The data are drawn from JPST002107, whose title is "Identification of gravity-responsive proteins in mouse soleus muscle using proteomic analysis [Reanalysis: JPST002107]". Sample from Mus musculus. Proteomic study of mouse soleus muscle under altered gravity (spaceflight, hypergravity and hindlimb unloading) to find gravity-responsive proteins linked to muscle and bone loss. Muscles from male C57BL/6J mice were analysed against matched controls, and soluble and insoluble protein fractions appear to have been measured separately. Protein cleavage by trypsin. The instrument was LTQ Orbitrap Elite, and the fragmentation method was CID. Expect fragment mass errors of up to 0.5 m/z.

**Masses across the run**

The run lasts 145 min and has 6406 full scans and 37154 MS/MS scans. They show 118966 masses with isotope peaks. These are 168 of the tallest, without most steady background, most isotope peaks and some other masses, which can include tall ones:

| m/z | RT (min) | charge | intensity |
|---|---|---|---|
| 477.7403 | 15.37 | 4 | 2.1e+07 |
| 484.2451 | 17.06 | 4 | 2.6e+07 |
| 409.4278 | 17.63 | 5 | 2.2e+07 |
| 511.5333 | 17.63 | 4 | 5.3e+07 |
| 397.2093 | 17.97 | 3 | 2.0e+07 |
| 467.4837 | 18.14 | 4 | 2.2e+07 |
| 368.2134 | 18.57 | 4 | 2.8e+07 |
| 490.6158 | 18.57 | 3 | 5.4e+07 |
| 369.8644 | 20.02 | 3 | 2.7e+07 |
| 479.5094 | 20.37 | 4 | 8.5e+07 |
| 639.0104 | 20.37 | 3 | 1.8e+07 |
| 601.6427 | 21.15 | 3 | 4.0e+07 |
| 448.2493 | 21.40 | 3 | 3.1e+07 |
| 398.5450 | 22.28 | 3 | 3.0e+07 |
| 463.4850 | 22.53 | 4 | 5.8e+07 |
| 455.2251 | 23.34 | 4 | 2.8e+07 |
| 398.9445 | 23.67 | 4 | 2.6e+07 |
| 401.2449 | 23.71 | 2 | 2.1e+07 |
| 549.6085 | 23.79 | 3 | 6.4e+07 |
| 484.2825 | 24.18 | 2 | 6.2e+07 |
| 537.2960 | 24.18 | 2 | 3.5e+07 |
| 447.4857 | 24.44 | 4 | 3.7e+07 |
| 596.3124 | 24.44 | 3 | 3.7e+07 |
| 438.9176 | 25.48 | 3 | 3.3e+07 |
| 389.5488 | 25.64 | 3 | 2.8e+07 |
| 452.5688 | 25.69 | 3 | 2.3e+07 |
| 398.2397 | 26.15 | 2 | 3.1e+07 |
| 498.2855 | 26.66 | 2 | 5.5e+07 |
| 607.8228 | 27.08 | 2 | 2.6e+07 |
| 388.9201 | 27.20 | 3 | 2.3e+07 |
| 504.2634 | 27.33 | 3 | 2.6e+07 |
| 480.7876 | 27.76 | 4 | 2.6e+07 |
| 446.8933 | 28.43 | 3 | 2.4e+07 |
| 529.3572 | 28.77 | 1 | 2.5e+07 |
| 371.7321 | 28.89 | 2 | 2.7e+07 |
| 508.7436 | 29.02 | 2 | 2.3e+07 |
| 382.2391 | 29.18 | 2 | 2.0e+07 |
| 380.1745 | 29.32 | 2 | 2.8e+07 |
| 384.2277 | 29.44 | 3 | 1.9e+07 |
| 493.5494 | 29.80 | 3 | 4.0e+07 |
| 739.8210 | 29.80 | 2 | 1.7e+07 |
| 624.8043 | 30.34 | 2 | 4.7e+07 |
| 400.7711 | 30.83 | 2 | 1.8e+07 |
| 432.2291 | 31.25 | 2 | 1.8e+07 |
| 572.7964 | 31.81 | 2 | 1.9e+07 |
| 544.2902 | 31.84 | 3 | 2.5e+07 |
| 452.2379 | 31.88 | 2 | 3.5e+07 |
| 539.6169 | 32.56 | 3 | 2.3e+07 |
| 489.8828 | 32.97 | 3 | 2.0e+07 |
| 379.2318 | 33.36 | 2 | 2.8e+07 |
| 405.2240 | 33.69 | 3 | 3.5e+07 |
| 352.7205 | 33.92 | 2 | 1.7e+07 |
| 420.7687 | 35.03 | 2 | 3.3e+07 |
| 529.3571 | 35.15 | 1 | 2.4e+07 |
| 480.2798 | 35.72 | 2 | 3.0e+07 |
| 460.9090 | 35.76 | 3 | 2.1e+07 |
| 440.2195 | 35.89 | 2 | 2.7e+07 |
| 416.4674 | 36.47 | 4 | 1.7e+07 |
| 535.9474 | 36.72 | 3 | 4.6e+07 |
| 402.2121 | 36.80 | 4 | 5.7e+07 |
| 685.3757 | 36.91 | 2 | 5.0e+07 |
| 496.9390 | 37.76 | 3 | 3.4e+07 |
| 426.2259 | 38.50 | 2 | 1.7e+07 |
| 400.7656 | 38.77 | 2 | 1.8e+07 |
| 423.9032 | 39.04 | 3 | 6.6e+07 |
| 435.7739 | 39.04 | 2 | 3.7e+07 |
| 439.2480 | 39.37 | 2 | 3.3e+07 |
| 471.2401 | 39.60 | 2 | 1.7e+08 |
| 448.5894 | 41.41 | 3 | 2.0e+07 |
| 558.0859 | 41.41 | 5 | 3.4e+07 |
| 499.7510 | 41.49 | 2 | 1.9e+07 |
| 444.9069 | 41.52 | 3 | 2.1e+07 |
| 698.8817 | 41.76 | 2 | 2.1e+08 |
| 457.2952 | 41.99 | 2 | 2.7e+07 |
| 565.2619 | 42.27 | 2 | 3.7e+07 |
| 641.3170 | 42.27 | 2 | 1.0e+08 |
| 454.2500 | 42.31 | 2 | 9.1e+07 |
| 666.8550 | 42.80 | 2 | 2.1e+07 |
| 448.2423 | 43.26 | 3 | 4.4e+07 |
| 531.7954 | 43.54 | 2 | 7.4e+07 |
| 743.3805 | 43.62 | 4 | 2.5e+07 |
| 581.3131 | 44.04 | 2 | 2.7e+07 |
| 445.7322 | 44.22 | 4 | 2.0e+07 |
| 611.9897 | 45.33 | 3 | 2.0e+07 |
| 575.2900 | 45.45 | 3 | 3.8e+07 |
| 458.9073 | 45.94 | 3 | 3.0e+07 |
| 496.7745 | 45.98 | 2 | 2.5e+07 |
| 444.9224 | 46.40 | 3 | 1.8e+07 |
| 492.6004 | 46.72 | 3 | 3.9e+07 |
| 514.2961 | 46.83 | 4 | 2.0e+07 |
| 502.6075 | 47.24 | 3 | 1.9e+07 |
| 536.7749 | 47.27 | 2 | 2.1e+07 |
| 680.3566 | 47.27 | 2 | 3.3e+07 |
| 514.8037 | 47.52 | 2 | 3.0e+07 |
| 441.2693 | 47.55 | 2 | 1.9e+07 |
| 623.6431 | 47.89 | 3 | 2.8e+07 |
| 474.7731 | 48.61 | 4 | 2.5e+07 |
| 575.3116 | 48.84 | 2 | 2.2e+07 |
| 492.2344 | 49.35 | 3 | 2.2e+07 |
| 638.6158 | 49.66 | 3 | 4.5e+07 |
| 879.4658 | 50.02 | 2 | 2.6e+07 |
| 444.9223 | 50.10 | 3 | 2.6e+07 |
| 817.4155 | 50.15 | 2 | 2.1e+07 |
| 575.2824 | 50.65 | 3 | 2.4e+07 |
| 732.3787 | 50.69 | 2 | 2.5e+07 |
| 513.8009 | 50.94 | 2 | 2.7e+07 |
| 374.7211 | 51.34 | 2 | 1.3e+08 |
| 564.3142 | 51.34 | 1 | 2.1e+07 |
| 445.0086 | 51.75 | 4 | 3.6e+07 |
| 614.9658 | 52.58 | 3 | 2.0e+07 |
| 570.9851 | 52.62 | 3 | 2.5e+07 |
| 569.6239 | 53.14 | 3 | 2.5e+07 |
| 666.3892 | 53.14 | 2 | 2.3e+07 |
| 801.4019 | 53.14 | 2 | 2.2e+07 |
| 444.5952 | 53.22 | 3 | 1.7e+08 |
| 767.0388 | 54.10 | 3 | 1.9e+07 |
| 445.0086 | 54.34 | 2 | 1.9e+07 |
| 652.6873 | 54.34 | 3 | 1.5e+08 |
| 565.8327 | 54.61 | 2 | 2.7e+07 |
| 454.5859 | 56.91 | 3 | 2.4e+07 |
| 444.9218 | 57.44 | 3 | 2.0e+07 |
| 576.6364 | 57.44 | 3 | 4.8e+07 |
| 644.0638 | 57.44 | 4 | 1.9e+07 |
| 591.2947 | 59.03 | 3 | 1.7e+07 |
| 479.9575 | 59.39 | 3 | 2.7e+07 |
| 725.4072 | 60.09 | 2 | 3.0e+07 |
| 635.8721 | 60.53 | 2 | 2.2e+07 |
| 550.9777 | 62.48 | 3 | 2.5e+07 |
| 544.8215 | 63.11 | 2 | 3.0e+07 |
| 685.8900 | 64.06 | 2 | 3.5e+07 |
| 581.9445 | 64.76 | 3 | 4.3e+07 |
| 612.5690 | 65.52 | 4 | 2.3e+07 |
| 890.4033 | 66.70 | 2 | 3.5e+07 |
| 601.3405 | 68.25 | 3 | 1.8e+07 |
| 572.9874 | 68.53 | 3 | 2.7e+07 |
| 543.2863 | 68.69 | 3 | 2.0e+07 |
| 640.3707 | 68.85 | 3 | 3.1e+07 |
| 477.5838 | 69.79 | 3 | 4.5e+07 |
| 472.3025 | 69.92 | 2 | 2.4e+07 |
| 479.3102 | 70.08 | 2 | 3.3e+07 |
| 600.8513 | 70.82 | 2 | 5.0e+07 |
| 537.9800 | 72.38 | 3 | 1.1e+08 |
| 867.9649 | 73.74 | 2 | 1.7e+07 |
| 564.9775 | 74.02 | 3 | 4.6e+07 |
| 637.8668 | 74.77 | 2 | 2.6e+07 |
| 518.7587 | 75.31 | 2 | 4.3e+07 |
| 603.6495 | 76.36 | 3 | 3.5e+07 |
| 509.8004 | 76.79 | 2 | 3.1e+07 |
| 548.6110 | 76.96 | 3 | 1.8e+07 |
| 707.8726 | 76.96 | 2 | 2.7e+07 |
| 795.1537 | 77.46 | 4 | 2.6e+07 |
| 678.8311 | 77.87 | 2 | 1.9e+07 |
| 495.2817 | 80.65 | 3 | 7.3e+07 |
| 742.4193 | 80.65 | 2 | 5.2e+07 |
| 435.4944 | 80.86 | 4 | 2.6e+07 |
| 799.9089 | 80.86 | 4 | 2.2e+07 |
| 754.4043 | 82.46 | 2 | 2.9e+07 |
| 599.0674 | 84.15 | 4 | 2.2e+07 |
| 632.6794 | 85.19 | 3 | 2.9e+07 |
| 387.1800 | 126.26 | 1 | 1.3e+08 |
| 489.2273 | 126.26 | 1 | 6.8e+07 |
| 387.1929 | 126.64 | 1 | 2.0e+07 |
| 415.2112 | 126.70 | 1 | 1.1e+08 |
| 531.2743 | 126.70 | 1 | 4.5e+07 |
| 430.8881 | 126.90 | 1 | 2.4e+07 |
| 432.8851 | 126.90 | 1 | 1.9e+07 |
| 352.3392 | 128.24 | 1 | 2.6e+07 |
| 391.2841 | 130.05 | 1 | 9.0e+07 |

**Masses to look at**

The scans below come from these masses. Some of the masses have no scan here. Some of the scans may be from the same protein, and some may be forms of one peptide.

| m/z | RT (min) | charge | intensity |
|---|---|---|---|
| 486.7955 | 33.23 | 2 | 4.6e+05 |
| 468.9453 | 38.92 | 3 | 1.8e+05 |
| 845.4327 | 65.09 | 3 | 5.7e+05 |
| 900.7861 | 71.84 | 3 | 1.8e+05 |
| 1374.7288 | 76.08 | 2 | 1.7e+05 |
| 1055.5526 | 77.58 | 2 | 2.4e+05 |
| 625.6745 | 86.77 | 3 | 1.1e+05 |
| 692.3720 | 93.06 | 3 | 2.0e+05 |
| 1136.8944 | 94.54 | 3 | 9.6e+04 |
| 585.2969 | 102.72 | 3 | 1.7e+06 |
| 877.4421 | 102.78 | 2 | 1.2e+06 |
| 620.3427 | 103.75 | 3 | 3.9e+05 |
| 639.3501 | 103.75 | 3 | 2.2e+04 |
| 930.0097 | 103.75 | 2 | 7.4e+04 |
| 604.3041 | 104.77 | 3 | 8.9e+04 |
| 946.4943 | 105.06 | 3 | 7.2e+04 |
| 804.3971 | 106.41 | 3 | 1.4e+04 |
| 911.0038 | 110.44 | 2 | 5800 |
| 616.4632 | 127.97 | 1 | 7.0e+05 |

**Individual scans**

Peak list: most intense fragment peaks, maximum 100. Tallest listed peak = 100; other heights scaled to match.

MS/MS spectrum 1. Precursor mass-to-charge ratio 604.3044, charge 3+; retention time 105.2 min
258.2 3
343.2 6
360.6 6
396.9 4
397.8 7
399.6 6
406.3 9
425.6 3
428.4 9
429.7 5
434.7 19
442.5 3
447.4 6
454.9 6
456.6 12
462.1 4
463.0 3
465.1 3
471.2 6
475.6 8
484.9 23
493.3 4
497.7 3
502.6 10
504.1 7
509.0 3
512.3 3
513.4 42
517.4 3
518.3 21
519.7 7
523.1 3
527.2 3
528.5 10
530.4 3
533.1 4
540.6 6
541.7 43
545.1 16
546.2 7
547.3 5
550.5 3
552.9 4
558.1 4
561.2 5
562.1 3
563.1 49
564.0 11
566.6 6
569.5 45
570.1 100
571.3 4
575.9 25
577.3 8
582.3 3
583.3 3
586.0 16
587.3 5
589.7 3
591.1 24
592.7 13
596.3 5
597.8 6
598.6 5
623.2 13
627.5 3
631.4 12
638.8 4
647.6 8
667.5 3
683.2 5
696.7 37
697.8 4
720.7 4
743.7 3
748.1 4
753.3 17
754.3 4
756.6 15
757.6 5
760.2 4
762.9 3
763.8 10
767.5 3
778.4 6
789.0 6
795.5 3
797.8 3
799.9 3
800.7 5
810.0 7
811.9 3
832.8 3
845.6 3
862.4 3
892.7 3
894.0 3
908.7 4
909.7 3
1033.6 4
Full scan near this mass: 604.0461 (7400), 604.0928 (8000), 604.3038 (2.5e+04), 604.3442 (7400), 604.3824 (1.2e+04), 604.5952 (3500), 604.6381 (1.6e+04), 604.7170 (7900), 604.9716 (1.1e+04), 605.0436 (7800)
Fragment annotation:
mz,ion
591.1,b9 2+
518.3,y6
756.6,b6
631.4,y7
528.5,y10 2+
647.6,b10 2+
778.4,y8
343.2,b3
757.6,b6 M+1
1033.6,b8
892.7,y9
Candidate peptides:
  DINQE[Carbamidomethyl]VYNFLATAGAK	20%
  [Carbamidomethyl]-DINQEVYNFLATAGAK	10%
  something else	70%

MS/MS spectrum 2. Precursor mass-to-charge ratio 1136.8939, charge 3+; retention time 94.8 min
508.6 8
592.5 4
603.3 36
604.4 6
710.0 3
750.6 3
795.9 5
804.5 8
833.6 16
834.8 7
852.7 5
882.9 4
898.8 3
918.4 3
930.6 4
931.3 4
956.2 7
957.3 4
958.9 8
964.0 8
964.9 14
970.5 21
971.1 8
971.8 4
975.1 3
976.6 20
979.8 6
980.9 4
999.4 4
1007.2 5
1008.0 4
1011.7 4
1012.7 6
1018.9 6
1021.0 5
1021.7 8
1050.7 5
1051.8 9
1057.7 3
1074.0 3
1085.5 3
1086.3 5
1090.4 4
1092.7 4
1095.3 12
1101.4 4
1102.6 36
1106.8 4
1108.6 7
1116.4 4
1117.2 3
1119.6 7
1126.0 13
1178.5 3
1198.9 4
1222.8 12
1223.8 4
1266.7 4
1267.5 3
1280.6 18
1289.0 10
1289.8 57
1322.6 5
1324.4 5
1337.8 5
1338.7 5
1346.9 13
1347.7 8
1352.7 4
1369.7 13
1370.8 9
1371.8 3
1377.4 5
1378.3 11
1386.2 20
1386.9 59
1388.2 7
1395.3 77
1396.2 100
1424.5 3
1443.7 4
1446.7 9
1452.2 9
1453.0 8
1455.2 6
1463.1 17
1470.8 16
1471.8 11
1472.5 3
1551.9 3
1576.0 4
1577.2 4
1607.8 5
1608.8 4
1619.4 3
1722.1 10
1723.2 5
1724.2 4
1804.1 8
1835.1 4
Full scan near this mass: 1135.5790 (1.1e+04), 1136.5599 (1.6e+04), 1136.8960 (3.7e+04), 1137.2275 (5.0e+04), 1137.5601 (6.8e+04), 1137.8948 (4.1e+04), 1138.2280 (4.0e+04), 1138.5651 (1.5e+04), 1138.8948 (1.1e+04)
Fragment annotation: no assignments
Candidate peptides: no reliable match

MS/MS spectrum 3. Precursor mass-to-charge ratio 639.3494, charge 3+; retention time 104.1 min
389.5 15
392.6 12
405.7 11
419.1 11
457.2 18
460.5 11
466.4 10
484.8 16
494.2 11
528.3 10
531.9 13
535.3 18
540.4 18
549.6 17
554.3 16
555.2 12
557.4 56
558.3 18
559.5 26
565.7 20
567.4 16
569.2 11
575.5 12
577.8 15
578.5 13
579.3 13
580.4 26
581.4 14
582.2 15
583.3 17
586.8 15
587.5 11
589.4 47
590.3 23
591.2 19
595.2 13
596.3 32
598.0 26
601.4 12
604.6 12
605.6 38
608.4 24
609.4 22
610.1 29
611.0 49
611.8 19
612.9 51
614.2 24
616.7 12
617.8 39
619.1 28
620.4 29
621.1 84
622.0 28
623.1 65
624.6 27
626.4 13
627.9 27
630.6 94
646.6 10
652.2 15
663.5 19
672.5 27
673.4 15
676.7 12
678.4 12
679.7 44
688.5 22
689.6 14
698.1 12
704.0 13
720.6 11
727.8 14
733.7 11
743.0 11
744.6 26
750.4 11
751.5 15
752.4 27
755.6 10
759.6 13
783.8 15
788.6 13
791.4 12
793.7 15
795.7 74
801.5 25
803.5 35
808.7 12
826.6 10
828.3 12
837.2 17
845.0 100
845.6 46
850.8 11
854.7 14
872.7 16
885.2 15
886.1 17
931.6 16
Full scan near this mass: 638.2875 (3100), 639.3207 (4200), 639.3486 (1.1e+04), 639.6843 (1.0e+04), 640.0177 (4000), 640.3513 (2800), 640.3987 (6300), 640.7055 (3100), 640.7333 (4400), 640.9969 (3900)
Fragment annotation:
mz,ion
845.0,y14 2+
795.7,y13 2+
623.1,b10 2+
557.4,b9 2+
679.7,b11 2+
803.5,y7
672.5,y6
559.5,y5
931.6,y8
793.7,b13 2+
673.4,y6 M+1
854.7,b7
626.4,b5
531.9,y9 2+
460.5,y4
466.4,y8 2+
Candidate peptides:
  NLVNK[Carbamidomethyl]EVMQMLVELAK	55%
  NLVNKE[Carbamidomethyl]VMQMLVELAK	10%
  something else	35%

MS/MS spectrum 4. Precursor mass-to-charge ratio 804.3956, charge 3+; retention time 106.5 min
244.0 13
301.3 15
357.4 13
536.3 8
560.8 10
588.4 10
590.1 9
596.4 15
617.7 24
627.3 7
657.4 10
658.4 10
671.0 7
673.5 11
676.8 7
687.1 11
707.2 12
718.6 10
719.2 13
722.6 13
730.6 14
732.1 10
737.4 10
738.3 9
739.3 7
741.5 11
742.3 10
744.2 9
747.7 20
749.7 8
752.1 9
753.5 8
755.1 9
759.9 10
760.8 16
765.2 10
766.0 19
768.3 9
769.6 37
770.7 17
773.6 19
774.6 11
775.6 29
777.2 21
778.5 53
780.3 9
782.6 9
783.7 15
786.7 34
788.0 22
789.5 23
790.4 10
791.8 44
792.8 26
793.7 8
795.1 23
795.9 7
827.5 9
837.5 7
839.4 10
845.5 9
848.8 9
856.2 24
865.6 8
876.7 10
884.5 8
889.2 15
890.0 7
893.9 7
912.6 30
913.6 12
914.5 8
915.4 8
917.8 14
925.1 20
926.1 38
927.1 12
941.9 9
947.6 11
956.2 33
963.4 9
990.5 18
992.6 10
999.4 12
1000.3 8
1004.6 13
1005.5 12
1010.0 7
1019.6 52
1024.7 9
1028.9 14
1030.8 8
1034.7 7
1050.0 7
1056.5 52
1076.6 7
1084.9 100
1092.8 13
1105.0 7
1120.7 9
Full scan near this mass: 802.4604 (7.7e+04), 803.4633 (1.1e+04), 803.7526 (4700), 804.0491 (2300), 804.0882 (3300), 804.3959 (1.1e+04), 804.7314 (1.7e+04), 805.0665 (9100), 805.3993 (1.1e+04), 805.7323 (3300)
Fragment annotation:
mz,ion
1084.9,b20 2+
956.2,b17 2+
912.6,b16 2+
856.2,b15 2+
596.4,b11 2+
244.0,y2
357.4,y3
1092.8,y20 2+
588.4,y6
718.6,b13 2+
845.5,b8
782.6,b14 2+
Candidate peptides:
  [Carbamidomethyl]-VAMQDATAQM[Oxidation]AMLQFISSGLPK	25%
  something else	75%

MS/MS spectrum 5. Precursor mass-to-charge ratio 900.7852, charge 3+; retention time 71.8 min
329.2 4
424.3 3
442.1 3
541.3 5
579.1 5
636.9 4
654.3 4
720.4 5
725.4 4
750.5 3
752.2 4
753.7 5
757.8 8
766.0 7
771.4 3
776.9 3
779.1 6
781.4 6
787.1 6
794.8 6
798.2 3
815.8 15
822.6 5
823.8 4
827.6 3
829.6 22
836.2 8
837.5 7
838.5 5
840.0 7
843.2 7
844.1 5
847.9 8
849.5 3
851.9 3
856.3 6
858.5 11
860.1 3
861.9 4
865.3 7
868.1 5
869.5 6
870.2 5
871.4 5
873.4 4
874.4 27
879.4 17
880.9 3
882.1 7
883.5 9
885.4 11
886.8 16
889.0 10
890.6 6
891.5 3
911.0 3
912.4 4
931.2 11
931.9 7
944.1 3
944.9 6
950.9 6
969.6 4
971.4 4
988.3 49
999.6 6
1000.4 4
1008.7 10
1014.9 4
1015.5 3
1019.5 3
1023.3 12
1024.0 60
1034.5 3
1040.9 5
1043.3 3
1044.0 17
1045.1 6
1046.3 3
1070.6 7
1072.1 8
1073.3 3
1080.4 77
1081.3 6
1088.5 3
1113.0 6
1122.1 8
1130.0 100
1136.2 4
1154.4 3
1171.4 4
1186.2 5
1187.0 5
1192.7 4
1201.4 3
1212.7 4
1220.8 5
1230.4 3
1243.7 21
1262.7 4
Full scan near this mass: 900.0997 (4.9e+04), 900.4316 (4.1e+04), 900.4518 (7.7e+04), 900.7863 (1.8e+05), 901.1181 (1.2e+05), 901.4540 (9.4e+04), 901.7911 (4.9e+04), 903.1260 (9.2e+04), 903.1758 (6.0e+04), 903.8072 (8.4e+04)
Fragment annotation:
mz,ion
1130.0,y19 2+
1080.4,y18 2+
1024.0,y17 2+
988.3,y16 2+
829.6,y22 3+
1243.7,y22 2+
886.8,y14-H2O 2+
815.8,y13 2+
931.2,y15 2+
541.3,b6
725.4,b8
329.2,b4
442.1,b5
Candidate peptides:
  DVGGIVLANAC[Carbamidomethyl]GPC[Carbamidomethyl]IGQWDRK[Carboxymethyl]DIK	30%
  something else	70%

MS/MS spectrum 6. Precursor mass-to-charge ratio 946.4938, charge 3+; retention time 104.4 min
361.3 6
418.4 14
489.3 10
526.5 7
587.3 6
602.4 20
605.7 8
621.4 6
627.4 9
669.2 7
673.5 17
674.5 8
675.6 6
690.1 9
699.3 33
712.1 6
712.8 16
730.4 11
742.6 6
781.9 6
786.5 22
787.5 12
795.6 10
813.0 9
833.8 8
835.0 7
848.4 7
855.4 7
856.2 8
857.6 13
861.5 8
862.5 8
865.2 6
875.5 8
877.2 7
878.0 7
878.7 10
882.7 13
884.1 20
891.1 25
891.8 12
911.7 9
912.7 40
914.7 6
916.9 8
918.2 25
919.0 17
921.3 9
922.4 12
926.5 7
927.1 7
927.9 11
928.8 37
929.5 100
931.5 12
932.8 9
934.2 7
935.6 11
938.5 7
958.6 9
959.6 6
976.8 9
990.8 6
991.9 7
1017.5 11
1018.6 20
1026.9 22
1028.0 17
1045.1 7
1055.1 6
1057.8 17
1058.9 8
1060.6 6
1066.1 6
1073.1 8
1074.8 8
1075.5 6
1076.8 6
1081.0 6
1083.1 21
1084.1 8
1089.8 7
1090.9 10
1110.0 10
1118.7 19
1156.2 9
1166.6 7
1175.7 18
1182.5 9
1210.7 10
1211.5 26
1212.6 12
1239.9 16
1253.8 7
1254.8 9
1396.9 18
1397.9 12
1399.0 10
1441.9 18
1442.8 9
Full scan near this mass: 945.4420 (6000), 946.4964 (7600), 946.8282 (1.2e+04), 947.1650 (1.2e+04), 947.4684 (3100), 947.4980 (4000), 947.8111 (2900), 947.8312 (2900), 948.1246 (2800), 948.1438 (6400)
Fragment annotation:
mz,ion
699.3,y14 2+
891.1,b16 2+
1026.9,b19 2+
786.5,y8
1083.1,b20 2+
602.4,y6
1118.7,b21 2+
1396.9,y14
673.5,y7
1057.8,y11
418.4,y4
857.6,y9
931.5,b17-H2O 2+
787.5,y8 M+1
1397.9,y14 M+1
1017.5,b19-H2O 2+
489.3,y5
1210.7,b23 2+
690.1,y14-H2O 2+
958.6,y10
627.4,b11 2+
1058.9,y11 M+1
674.5,y7 M+1
959.6,y10 M+1
361.3,y3
742.6,y15 2+
Candidate peptides:
  NDANPETH[Carbamidomethyl]AFVTSPEIVTALAIAGTLK	25%
  NDANPE[Carbamidomethyl]THAFVTSPEIVTALAIAGTLK	20%
  [Carbamidomethyl]-NDANPETHAFVTSPEIVTALAIAGTLK	20%
  ND[Carbamidomethyl]ANPETHAFVTSPEIVTALAIAGTLK	5%
  something else	30%

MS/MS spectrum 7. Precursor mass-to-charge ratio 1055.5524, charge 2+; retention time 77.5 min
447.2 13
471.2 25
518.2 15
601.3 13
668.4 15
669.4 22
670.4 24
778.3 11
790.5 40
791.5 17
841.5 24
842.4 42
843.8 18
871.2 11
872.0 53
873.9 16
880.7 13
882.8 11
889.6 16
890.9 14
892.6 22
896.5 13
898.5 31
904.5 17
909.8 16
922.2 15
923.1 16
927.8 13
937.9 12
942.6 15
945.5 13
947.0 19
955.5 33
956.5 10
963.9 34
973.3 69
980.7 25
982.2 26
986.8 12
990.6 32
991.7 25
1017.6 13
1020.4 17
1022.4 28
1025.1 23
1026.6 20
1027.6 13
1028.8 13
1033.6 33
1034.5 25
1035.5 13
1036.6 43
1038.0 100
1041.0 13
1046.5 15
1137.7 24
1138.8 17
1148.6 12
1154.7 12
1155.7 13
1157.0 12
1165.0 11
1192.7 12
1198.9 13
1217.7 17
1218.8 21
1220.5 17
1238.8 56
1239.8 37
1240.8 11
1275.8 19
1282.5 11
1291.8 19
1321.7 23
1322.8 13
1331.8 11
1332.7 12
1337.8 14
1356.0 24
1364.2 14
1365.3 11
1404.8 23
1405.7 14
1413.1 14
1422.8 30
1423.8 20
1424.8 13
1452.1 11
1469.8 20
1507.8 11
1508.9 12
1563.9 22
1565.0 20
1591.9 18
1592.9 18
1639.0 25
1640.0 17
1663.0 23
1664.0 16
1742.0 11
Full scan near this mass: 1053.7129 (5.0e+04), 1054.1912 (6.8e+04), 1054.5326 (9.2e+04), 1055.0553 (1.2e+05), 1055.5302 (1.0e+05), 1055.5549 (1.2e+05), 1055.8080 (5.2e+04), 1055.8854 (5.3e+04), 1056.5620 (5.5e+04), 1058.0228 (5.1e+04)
Fragment annotation:
mz,ion
471.2,b4
670.4,a6
892.6,y9
1218.8,b10
1046.5,p-H2O 2+
518.2,y6
447.2,y5
1332.7,b11
1154.7,y11
778.3,y8
Candidate peptides:
  RAKDINQ[Deamidated]EVYNFLATAGAK	45%
  RAKDIN[Deamidated]QEVYNFLATAGAK	25%
  RAKDINQEVYN[Deamidated]FLATAGAK	20%

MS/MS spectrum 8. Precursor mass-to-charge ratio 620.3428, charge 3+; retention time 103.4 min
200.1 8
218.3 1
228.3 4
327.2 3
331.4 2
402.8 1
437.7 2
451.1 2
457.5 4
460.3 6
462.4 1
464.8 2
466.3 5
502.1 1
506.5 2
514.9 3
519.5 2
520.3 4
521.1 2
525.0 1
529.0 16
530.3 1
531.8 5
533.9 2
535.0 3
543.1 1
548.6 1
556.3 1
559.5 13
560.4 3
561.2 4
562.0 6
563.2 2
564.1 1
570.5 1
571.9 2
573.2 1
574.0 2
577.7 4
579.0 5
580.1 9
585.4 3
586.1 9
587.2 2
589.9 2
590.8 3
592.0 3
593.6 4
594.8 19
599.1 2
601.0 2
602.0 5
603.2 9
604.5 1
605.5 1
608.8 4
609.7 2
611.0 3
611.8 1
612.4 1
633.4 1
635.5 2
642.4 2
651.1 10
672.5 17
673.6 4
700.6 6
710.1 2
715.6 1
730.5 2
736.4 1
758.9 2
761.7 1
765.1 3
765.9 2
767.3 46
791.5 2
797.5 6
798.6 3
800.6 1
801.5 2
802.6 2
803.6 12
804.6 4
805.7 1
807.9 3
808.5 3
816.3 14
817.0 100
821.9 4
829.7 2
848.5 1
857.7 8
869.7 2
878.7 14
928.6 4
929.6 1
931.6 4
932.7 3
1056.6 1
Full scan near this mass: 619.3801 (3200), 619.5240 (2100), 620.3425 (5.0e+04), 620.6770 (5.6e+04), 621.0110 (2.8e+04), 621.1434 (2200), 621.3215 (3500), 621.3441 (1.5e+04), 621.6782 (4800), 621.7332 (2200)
Fragment annotation:
mz,ion
767.3,y13 2+
594.8,b10 2+
672.5,y6
529.0,b9 2+
816.3,y14 2+
559.5,y5
803.6,y7
651.1,b11 2+
586.1,b10-NH3 2+
700.6,b12 2+
460.3,y4
797.5,b7
531.8,y9 2+
466.3,y8 2+
931.6,y8
228.3,b2
928.6,b8
673.6,y6 M+1
804.6,y7 M+1
932.7,y8 M+1
327.2,b3
798.6,b7 M+1
560.4,y5 M+1
765.1,b13 2+
464.8,b8 2+
331.4,y3
929.6,b8 M+1
Candidate peptides:
  NLVNKEVMQMLVELAK	99%

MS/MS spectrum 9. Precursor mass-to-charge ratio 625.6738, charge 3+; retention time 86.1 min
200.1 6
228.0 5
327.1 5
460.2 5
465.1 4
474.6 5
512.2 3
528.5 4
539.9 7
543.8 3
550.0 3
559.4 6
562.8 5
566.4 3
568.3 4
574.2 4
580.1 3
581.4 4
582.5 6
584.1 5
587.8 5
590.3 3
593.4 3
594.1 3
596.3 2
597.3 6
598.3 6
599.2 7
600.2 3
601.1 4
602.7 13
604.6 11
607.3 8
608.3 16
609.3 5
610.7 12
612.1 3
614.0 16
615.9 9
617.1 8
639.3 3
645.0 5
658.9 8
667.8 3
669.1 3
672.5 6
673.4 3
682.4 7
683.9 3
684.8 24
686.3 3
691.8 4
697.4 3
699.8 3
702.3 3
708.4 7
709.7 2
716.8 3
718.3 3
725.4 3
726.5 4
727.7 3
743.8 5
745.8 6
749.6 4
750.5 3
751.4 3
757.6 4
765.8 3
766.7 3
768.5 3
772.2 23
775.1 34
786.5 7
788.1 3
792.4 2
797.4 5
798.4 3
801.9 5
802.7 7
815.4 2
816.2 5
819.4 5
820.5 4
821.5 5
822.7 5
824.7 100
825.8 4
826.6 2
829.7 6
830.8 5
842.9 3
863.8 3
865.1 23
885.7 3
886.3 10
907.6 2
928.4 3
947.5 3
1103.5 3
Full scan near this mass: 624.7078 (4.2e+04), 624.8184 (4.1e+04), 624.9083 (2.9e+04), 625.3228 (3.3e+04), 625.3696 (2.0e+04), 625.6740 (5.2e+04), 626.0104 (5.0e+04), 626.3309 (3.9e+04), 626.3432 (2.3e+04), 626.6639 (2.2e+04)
Relative to scan 8, this peptide measures about 15.99 Da heavier. The peaks in common include scan 8's b7, b8, y4, y5 and y6. Shifted by that mass, divided by the ion's charge: that scan's b10 2+ to 602.7, y7 to 819.4, y8 to 947.5, y13 2+ to 775.1, y14 2+ to 824.7.
Fragment annotation:
mz,ion
824.7,y14 2+
775.1,y13 2+
865.1,b15 2+
602.7,b10 2+
559.4,y5
672.5,y6
797.4,b7
460.2,y4
819.4,y7
947.5,y8
673.4,y6 M+1
928.4,b8
798.4,b7 M+1
Candidate peptides:
  NLVNKEVMQM[Oxidation]LVELAK	99%

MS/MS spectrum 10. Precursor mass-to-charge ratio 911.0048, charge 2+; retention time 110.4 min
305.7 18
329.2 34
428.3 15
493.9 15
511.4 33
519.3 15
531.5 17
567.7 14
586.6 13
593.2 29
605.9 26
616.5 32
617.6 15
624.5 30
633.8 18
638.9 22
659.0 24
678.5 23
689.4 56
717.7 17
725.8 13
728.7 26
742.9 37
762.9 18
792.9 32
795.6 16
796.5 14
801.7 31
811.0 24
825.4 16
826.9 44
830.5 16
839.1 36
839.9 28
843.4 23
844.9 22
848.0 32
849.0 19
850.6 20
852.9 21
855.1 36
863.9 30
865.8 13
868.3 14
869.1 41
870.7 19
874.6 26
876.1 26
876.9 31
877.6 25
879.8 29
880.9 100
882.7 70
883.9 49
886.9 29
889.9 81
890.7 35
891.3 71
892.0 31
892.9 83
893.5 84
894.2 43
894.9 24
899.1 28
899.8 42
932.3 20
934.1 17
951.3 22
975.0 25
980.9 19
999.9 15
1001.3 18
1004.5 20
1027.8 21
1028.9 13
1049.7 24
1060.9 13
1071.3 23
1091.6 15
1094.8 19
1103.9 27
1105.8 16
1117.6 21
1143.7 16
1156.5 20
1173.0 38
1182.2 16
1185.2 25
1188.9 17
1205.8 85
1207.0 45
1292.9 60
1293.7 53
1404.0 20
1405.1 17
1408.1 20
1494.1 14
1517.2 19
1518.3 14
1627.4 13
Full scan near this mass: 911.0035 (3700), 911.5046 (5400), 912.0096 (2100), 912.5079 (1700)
Fragment annotation:
mz,ion
1205.8,y11
1292.9,y12
839.1,y16 2+
329.2,b3
511.4,b5-H2O
616.5,b6
678.5,y6
1404.0,b13
1405.1,b13 M+1
531.5,y5
1143.7,b11
617.6,b6 M+1
Candidate peptides:
  [Carbamyl]-TLASLSPETSLFIIASK	35%
  something else	65%

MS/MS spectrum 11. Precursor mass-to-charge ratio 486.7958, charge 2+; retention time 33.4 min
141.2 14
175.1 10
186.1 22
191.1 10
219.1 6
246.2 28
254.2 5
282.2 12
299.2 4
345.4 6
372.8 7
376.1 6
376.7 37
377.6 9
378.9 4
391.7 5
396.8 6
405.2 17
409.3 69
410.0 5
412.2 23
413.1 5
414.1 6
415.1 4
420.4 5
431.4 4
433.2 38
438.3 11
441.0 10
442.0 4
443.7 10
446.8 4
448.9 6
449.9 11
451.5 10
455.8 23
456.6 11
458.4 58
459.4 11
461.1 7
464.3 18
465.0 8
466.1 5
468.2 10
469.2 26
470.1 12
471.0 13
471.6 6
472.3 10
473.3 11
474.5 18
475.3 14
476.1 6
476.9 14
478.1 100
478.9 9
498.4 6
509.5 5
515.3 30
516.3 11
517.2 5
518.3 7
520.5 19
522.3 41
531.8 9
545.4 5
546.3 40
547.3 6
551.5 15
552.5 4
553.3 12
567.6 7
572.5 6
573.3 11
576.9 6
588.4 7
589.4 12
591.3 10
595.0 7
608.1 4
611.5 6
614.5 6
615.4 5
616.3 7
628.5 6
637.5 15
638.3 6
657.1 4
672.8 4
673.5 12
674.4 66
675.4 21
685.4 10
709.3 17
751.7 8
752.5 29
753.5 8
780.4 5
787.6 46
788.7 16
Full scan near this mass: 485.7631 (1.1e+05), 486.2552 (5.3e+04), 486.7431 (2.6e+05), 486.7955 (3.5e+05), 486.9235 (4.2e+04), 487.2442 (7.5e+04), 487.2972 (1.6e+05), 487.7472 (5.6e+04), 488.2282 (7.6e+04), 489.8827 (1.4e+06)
Fragment annotation:
mz,ion
478.1,p-H2O 2+
674.4,y6
458.4,y4
787.6,y7
515.3,b4
675.4,y6 M+1
788.7,y7 M+1
282.2,b2-NH3
459.4,y4 M+1
573.3,y5
516.3,b4 M+1
685.4,b6
175.1,y1
498.4,b4-NH3
628.5,b5
345.4,y3
611.5,b5-NH3
299.2,b2
Candidate peptides:
  K[Carbamidomethyl]LTDIGIR	65%
  [Carbamidomethyl]-KLTDIGIR	20%

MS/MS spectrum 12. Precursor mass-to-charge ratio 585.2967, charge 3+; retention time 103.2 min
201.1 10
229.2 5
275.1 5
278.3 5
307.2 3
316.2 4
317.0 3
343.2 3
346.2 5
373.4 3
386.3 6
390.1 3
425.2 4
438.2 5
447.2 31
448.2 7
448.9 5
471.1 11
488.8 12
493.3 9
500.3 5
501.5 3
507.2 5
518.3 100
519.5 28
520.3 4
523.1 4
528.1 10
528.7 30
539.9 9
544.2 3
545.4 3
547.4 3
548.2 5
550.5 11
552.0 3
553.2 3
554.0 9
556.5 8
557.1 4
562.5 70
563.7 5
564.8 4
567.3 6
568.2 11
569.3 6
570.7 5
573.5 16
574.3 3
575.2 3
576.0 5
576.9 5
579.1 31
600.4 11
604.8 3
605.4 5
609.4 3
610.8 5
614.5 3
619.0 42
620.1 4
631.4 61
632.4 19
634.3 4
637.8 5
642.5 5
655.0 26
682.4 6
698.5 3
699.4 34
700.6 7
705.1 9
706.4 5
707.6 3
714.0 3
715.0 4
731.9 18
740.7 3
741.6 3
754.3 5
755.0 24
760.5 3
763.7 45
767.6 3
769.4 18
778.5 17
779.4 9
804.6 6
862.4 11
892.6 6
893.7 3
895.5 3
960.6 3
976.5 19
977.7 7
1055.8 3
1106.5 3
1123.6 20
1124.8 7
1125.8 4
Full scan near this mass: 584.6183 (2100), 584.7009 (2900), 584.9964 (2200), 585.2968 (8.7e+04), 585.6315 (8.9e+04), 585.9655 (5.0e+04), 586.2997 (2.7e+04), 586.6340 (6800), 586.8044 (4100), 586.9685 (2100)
Fragment annotation:
mz,ion
518.3,y6
562.5,b9 2+
631.4,y7
763.7,y14 2+
619.0,b10 2+
699.4,b6
447.2,y5 or y9 2+
528.7,y10 2+
519.5,y6 M+1
1123.6,b9
976.5,b8
632.4,y7 M+1
778.5,y8
488.8,b8 2+
600.4,b5
471.1,b4
862.4,b7
201.1,a2 or y2-NH3
779.4,y8 M+1
705.1,b12 2+
700.6,b6 M+1
977.7,b8 M+1
892.6,y9
229.2,b2
642.5,y12 2+
706.4,y13 2+
346.2,y4
500.3,y6-H2O
893.7,y9 M+1
343.2,b3
Candidate peptides:
  DINQEVYNFLATAGAK	99%

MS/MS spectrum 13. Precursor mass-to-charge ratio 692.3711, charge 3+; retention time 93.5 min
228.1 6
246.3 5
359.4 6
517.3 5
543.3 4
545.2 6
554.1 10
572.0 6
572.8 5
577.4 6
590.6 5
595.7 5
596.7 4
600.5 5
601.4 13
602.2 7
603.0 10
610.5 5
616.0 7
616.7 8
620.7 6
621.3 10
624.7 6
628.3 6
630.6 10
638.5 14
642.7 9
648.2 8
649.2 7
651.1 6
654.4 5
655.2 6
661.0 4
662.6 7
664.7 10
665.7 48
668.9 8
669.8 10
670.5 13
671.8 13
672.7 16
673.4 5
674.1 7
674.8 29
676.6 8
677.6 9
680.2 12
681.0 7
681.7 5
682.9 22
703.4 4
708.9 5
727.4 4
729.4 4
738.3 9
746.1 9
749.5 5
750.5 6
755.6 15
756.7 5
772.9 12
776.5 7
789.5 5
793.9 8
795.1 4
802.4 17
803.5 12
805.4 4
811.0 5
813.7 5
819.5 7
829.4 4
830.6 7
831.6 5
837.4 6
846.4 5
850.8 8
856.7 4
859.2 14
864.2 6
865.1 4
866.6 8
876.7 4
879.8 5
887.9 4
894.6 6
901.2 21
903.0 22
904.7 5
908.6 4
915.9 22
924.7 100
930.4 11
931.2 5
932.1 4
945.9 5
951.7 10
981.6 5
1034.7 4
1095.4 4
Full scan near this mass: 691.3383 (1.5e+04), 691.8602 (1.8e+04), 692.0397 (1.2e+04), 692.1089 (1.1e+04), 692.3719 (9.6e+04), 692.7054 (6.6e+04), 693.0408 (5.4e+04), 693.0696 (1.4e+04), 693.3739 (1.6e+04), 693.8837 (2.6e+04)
Fragment annotation:
mz,ion
924.7,y16 2+
802.4,b14 2+
859.2,b15 2+
601.4,y5 or b5
930.4,b9
630.6,y10 2+
738.3,y13 2+ or b13 2+
359.4,y3
246.3,y2
Candidate peptides:
  VQPIYGGTNEIMK[Carbamyl]ELIAR	85%
  something else	15%

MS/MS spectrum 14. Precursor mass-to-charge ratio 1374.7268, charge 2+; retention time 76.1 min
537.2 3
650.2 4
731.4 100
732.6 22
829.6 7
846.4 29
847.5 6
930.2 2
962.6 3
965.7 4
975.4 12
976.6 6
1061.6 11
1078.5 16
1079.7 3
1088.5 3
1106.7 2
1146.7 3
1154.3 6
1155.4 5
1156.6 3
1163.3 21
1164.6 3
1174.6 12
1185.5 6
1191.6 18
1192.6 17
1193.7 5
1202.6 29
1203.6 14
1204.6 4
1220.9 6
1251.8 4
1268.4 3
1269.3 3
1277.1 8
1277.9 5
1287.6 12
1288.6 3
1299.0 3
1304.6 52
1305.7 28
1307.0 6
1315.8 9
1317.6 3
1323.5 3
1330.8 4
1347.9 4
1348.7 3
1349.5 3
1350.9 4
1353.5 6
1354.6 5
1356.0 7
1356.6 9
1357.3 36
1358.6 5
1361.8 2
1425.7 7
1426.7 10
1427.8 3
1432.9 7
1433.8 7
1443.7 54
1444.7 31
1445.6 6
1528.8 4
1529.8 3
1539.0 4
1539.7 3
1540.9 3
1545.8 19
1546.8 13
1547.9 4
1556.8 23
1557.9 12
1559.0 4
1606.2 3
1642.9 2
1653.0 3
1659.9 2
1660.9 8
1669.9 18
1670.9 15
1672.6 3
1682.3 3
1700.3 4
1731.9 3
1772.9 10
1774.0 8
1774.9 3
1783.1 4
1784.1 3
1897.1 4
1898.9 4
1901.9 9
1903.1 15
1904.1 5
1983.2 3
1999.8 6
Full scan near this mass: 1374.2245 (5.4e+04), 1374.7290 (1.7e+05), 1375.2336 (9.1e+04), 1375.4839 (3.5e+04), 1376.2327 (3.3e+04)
Fragment annotation:
mz,ion
731.4,y7
1443.7,y14
1304.6,b12
1444.7,y14 M+1
846.4,y8
1202.6,y11
1305.7,b12 M+1
1556.8,y15
732.6,y7 M+1
1163.3,y22 2+
1545.8,b15
1191.6,b11
1669.9,y16
1192.6,b11 M+1
1078.5,b10
1670.9,y16 M+1
1203.6,y11 M+1
1546.8,b15 M+1
1174.6,b11-NH3
1557.9,y15 M+1
1287.6,b12-NH3
975.4,y9
1061.6,b10-NH3
1426.7,y14-NH3
1772.9,b17
1901.9,b18
1315.8,y12
1277.1,y24 2+
1774.0,b17 M+1
1425.7,y14-H2O
847.5,y8 M+1
650.2,b6
1897.1,y18
1528.8,b15-NH3
1783.1,y17
537.2,b5
1427.8,y14-NH3 M+1
1784.1,y17 M+1
1088.5,y10
1079.7,b10 M+1
1529.8,b15-NH3 M+1
1288.6,b12-NH3 M+1
1539.7,y15-NH3
1642.9,b16-NH3
1659.9,b16
Candidate peptides:
  GHLDNISNNLLIGAINIEN[Deamidated]GKANSVR picked at isotope +1	80%
  GHLDNISNNLLIGAINIENGKAN[Deamidated]SVR picked at isotope +1	5%

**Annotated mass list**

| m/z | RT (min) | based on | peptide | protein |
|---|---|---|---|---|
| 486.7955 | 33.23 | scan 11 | K[Carbamidomethyl]LTDIGIR (site uncertain) | a variant or close relative of Acadl |
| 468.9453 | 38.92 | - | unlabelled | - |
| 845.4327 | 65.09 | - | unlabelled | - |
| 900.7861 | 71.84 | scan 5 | DVGGIVLANAC[Carbamidomethyl]GPC[Carbamidomethyl]IGQWDRK[Carboxymethyl]DIK (only a guess) | Aco2, if the peptide is right |
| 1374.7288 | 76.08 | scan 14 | GHLDNISNNLLIGAINIEN[Deamidated]GKANSVR picked at isotope +1 (uncertain) | Aco2 |
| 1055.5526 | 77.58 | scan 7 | RAKDINQ[Deamidated]EVYNFLATAGAK (site uncertain) | Aco2 |
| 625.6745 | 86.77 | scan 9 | NLVNKEVMQM[Oxidation]LVELAK | Gpi |
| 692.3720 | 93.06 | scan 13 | VQPIYGGTNEIMK[Carbamyl]ELIAR | Acadl |
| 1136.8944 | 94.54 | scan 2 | unlabelled | - |
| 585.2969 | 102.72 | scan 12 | DINQEVYNFLATAGAK | Aco2 |
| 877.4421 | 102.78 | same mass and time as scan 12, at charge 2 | DINQEVYNFLATAGAK | Aco2 |
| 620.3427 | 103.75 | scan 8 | NLVNKEVMQMLVELAK | Gpi |
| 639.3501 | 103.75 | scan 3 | NLVNK[Carbamidomethyl]EVMQMLVELAK (uncertain) | Gpi, if the peptide is right |
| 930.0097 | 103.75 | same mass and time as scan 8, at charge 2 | NLVNKEVMQMLVELAK | Gpi |
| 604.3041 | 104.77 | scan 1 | DINQE[Carbamidomethyl]VYNFLATAGAK (only a guess) | Aco2, if the peptide is right |
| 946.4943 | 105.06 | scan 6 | NDANPETH[Carbamidomethyl]AFVTSPEIVTALAIAGTLK (only a guess) | Aco2, if the peptide is right |
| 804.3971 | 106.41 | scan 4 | [Carbamidomethyl]-VAMQDATAQM[Oxidation]AMLQFISSGLPK (only a guess) | Aco2, if the peptide is right |
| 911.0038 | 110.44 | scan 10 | [Carbamyl]-TLASLSPETSLFIIASK (only a guess) | Gpi, if the peptide is right |
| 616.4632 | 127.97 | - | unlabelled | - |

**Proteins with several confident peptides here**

- Scans 7, 12 and 14: 3 peptides of Aconitate hydratase, mitochondrial (Aco2, Q99KI0). These scans cover residues 142-160 and 608-633 of its 780 residues. Scans 1, 4, 5 and 6 may belong here too.
- Scans 11 and 13: 2 peptides of Long-chain specific acyl-CoA dehydrogenase, mitochondrial (Acadl, P51174) or of its close relatives.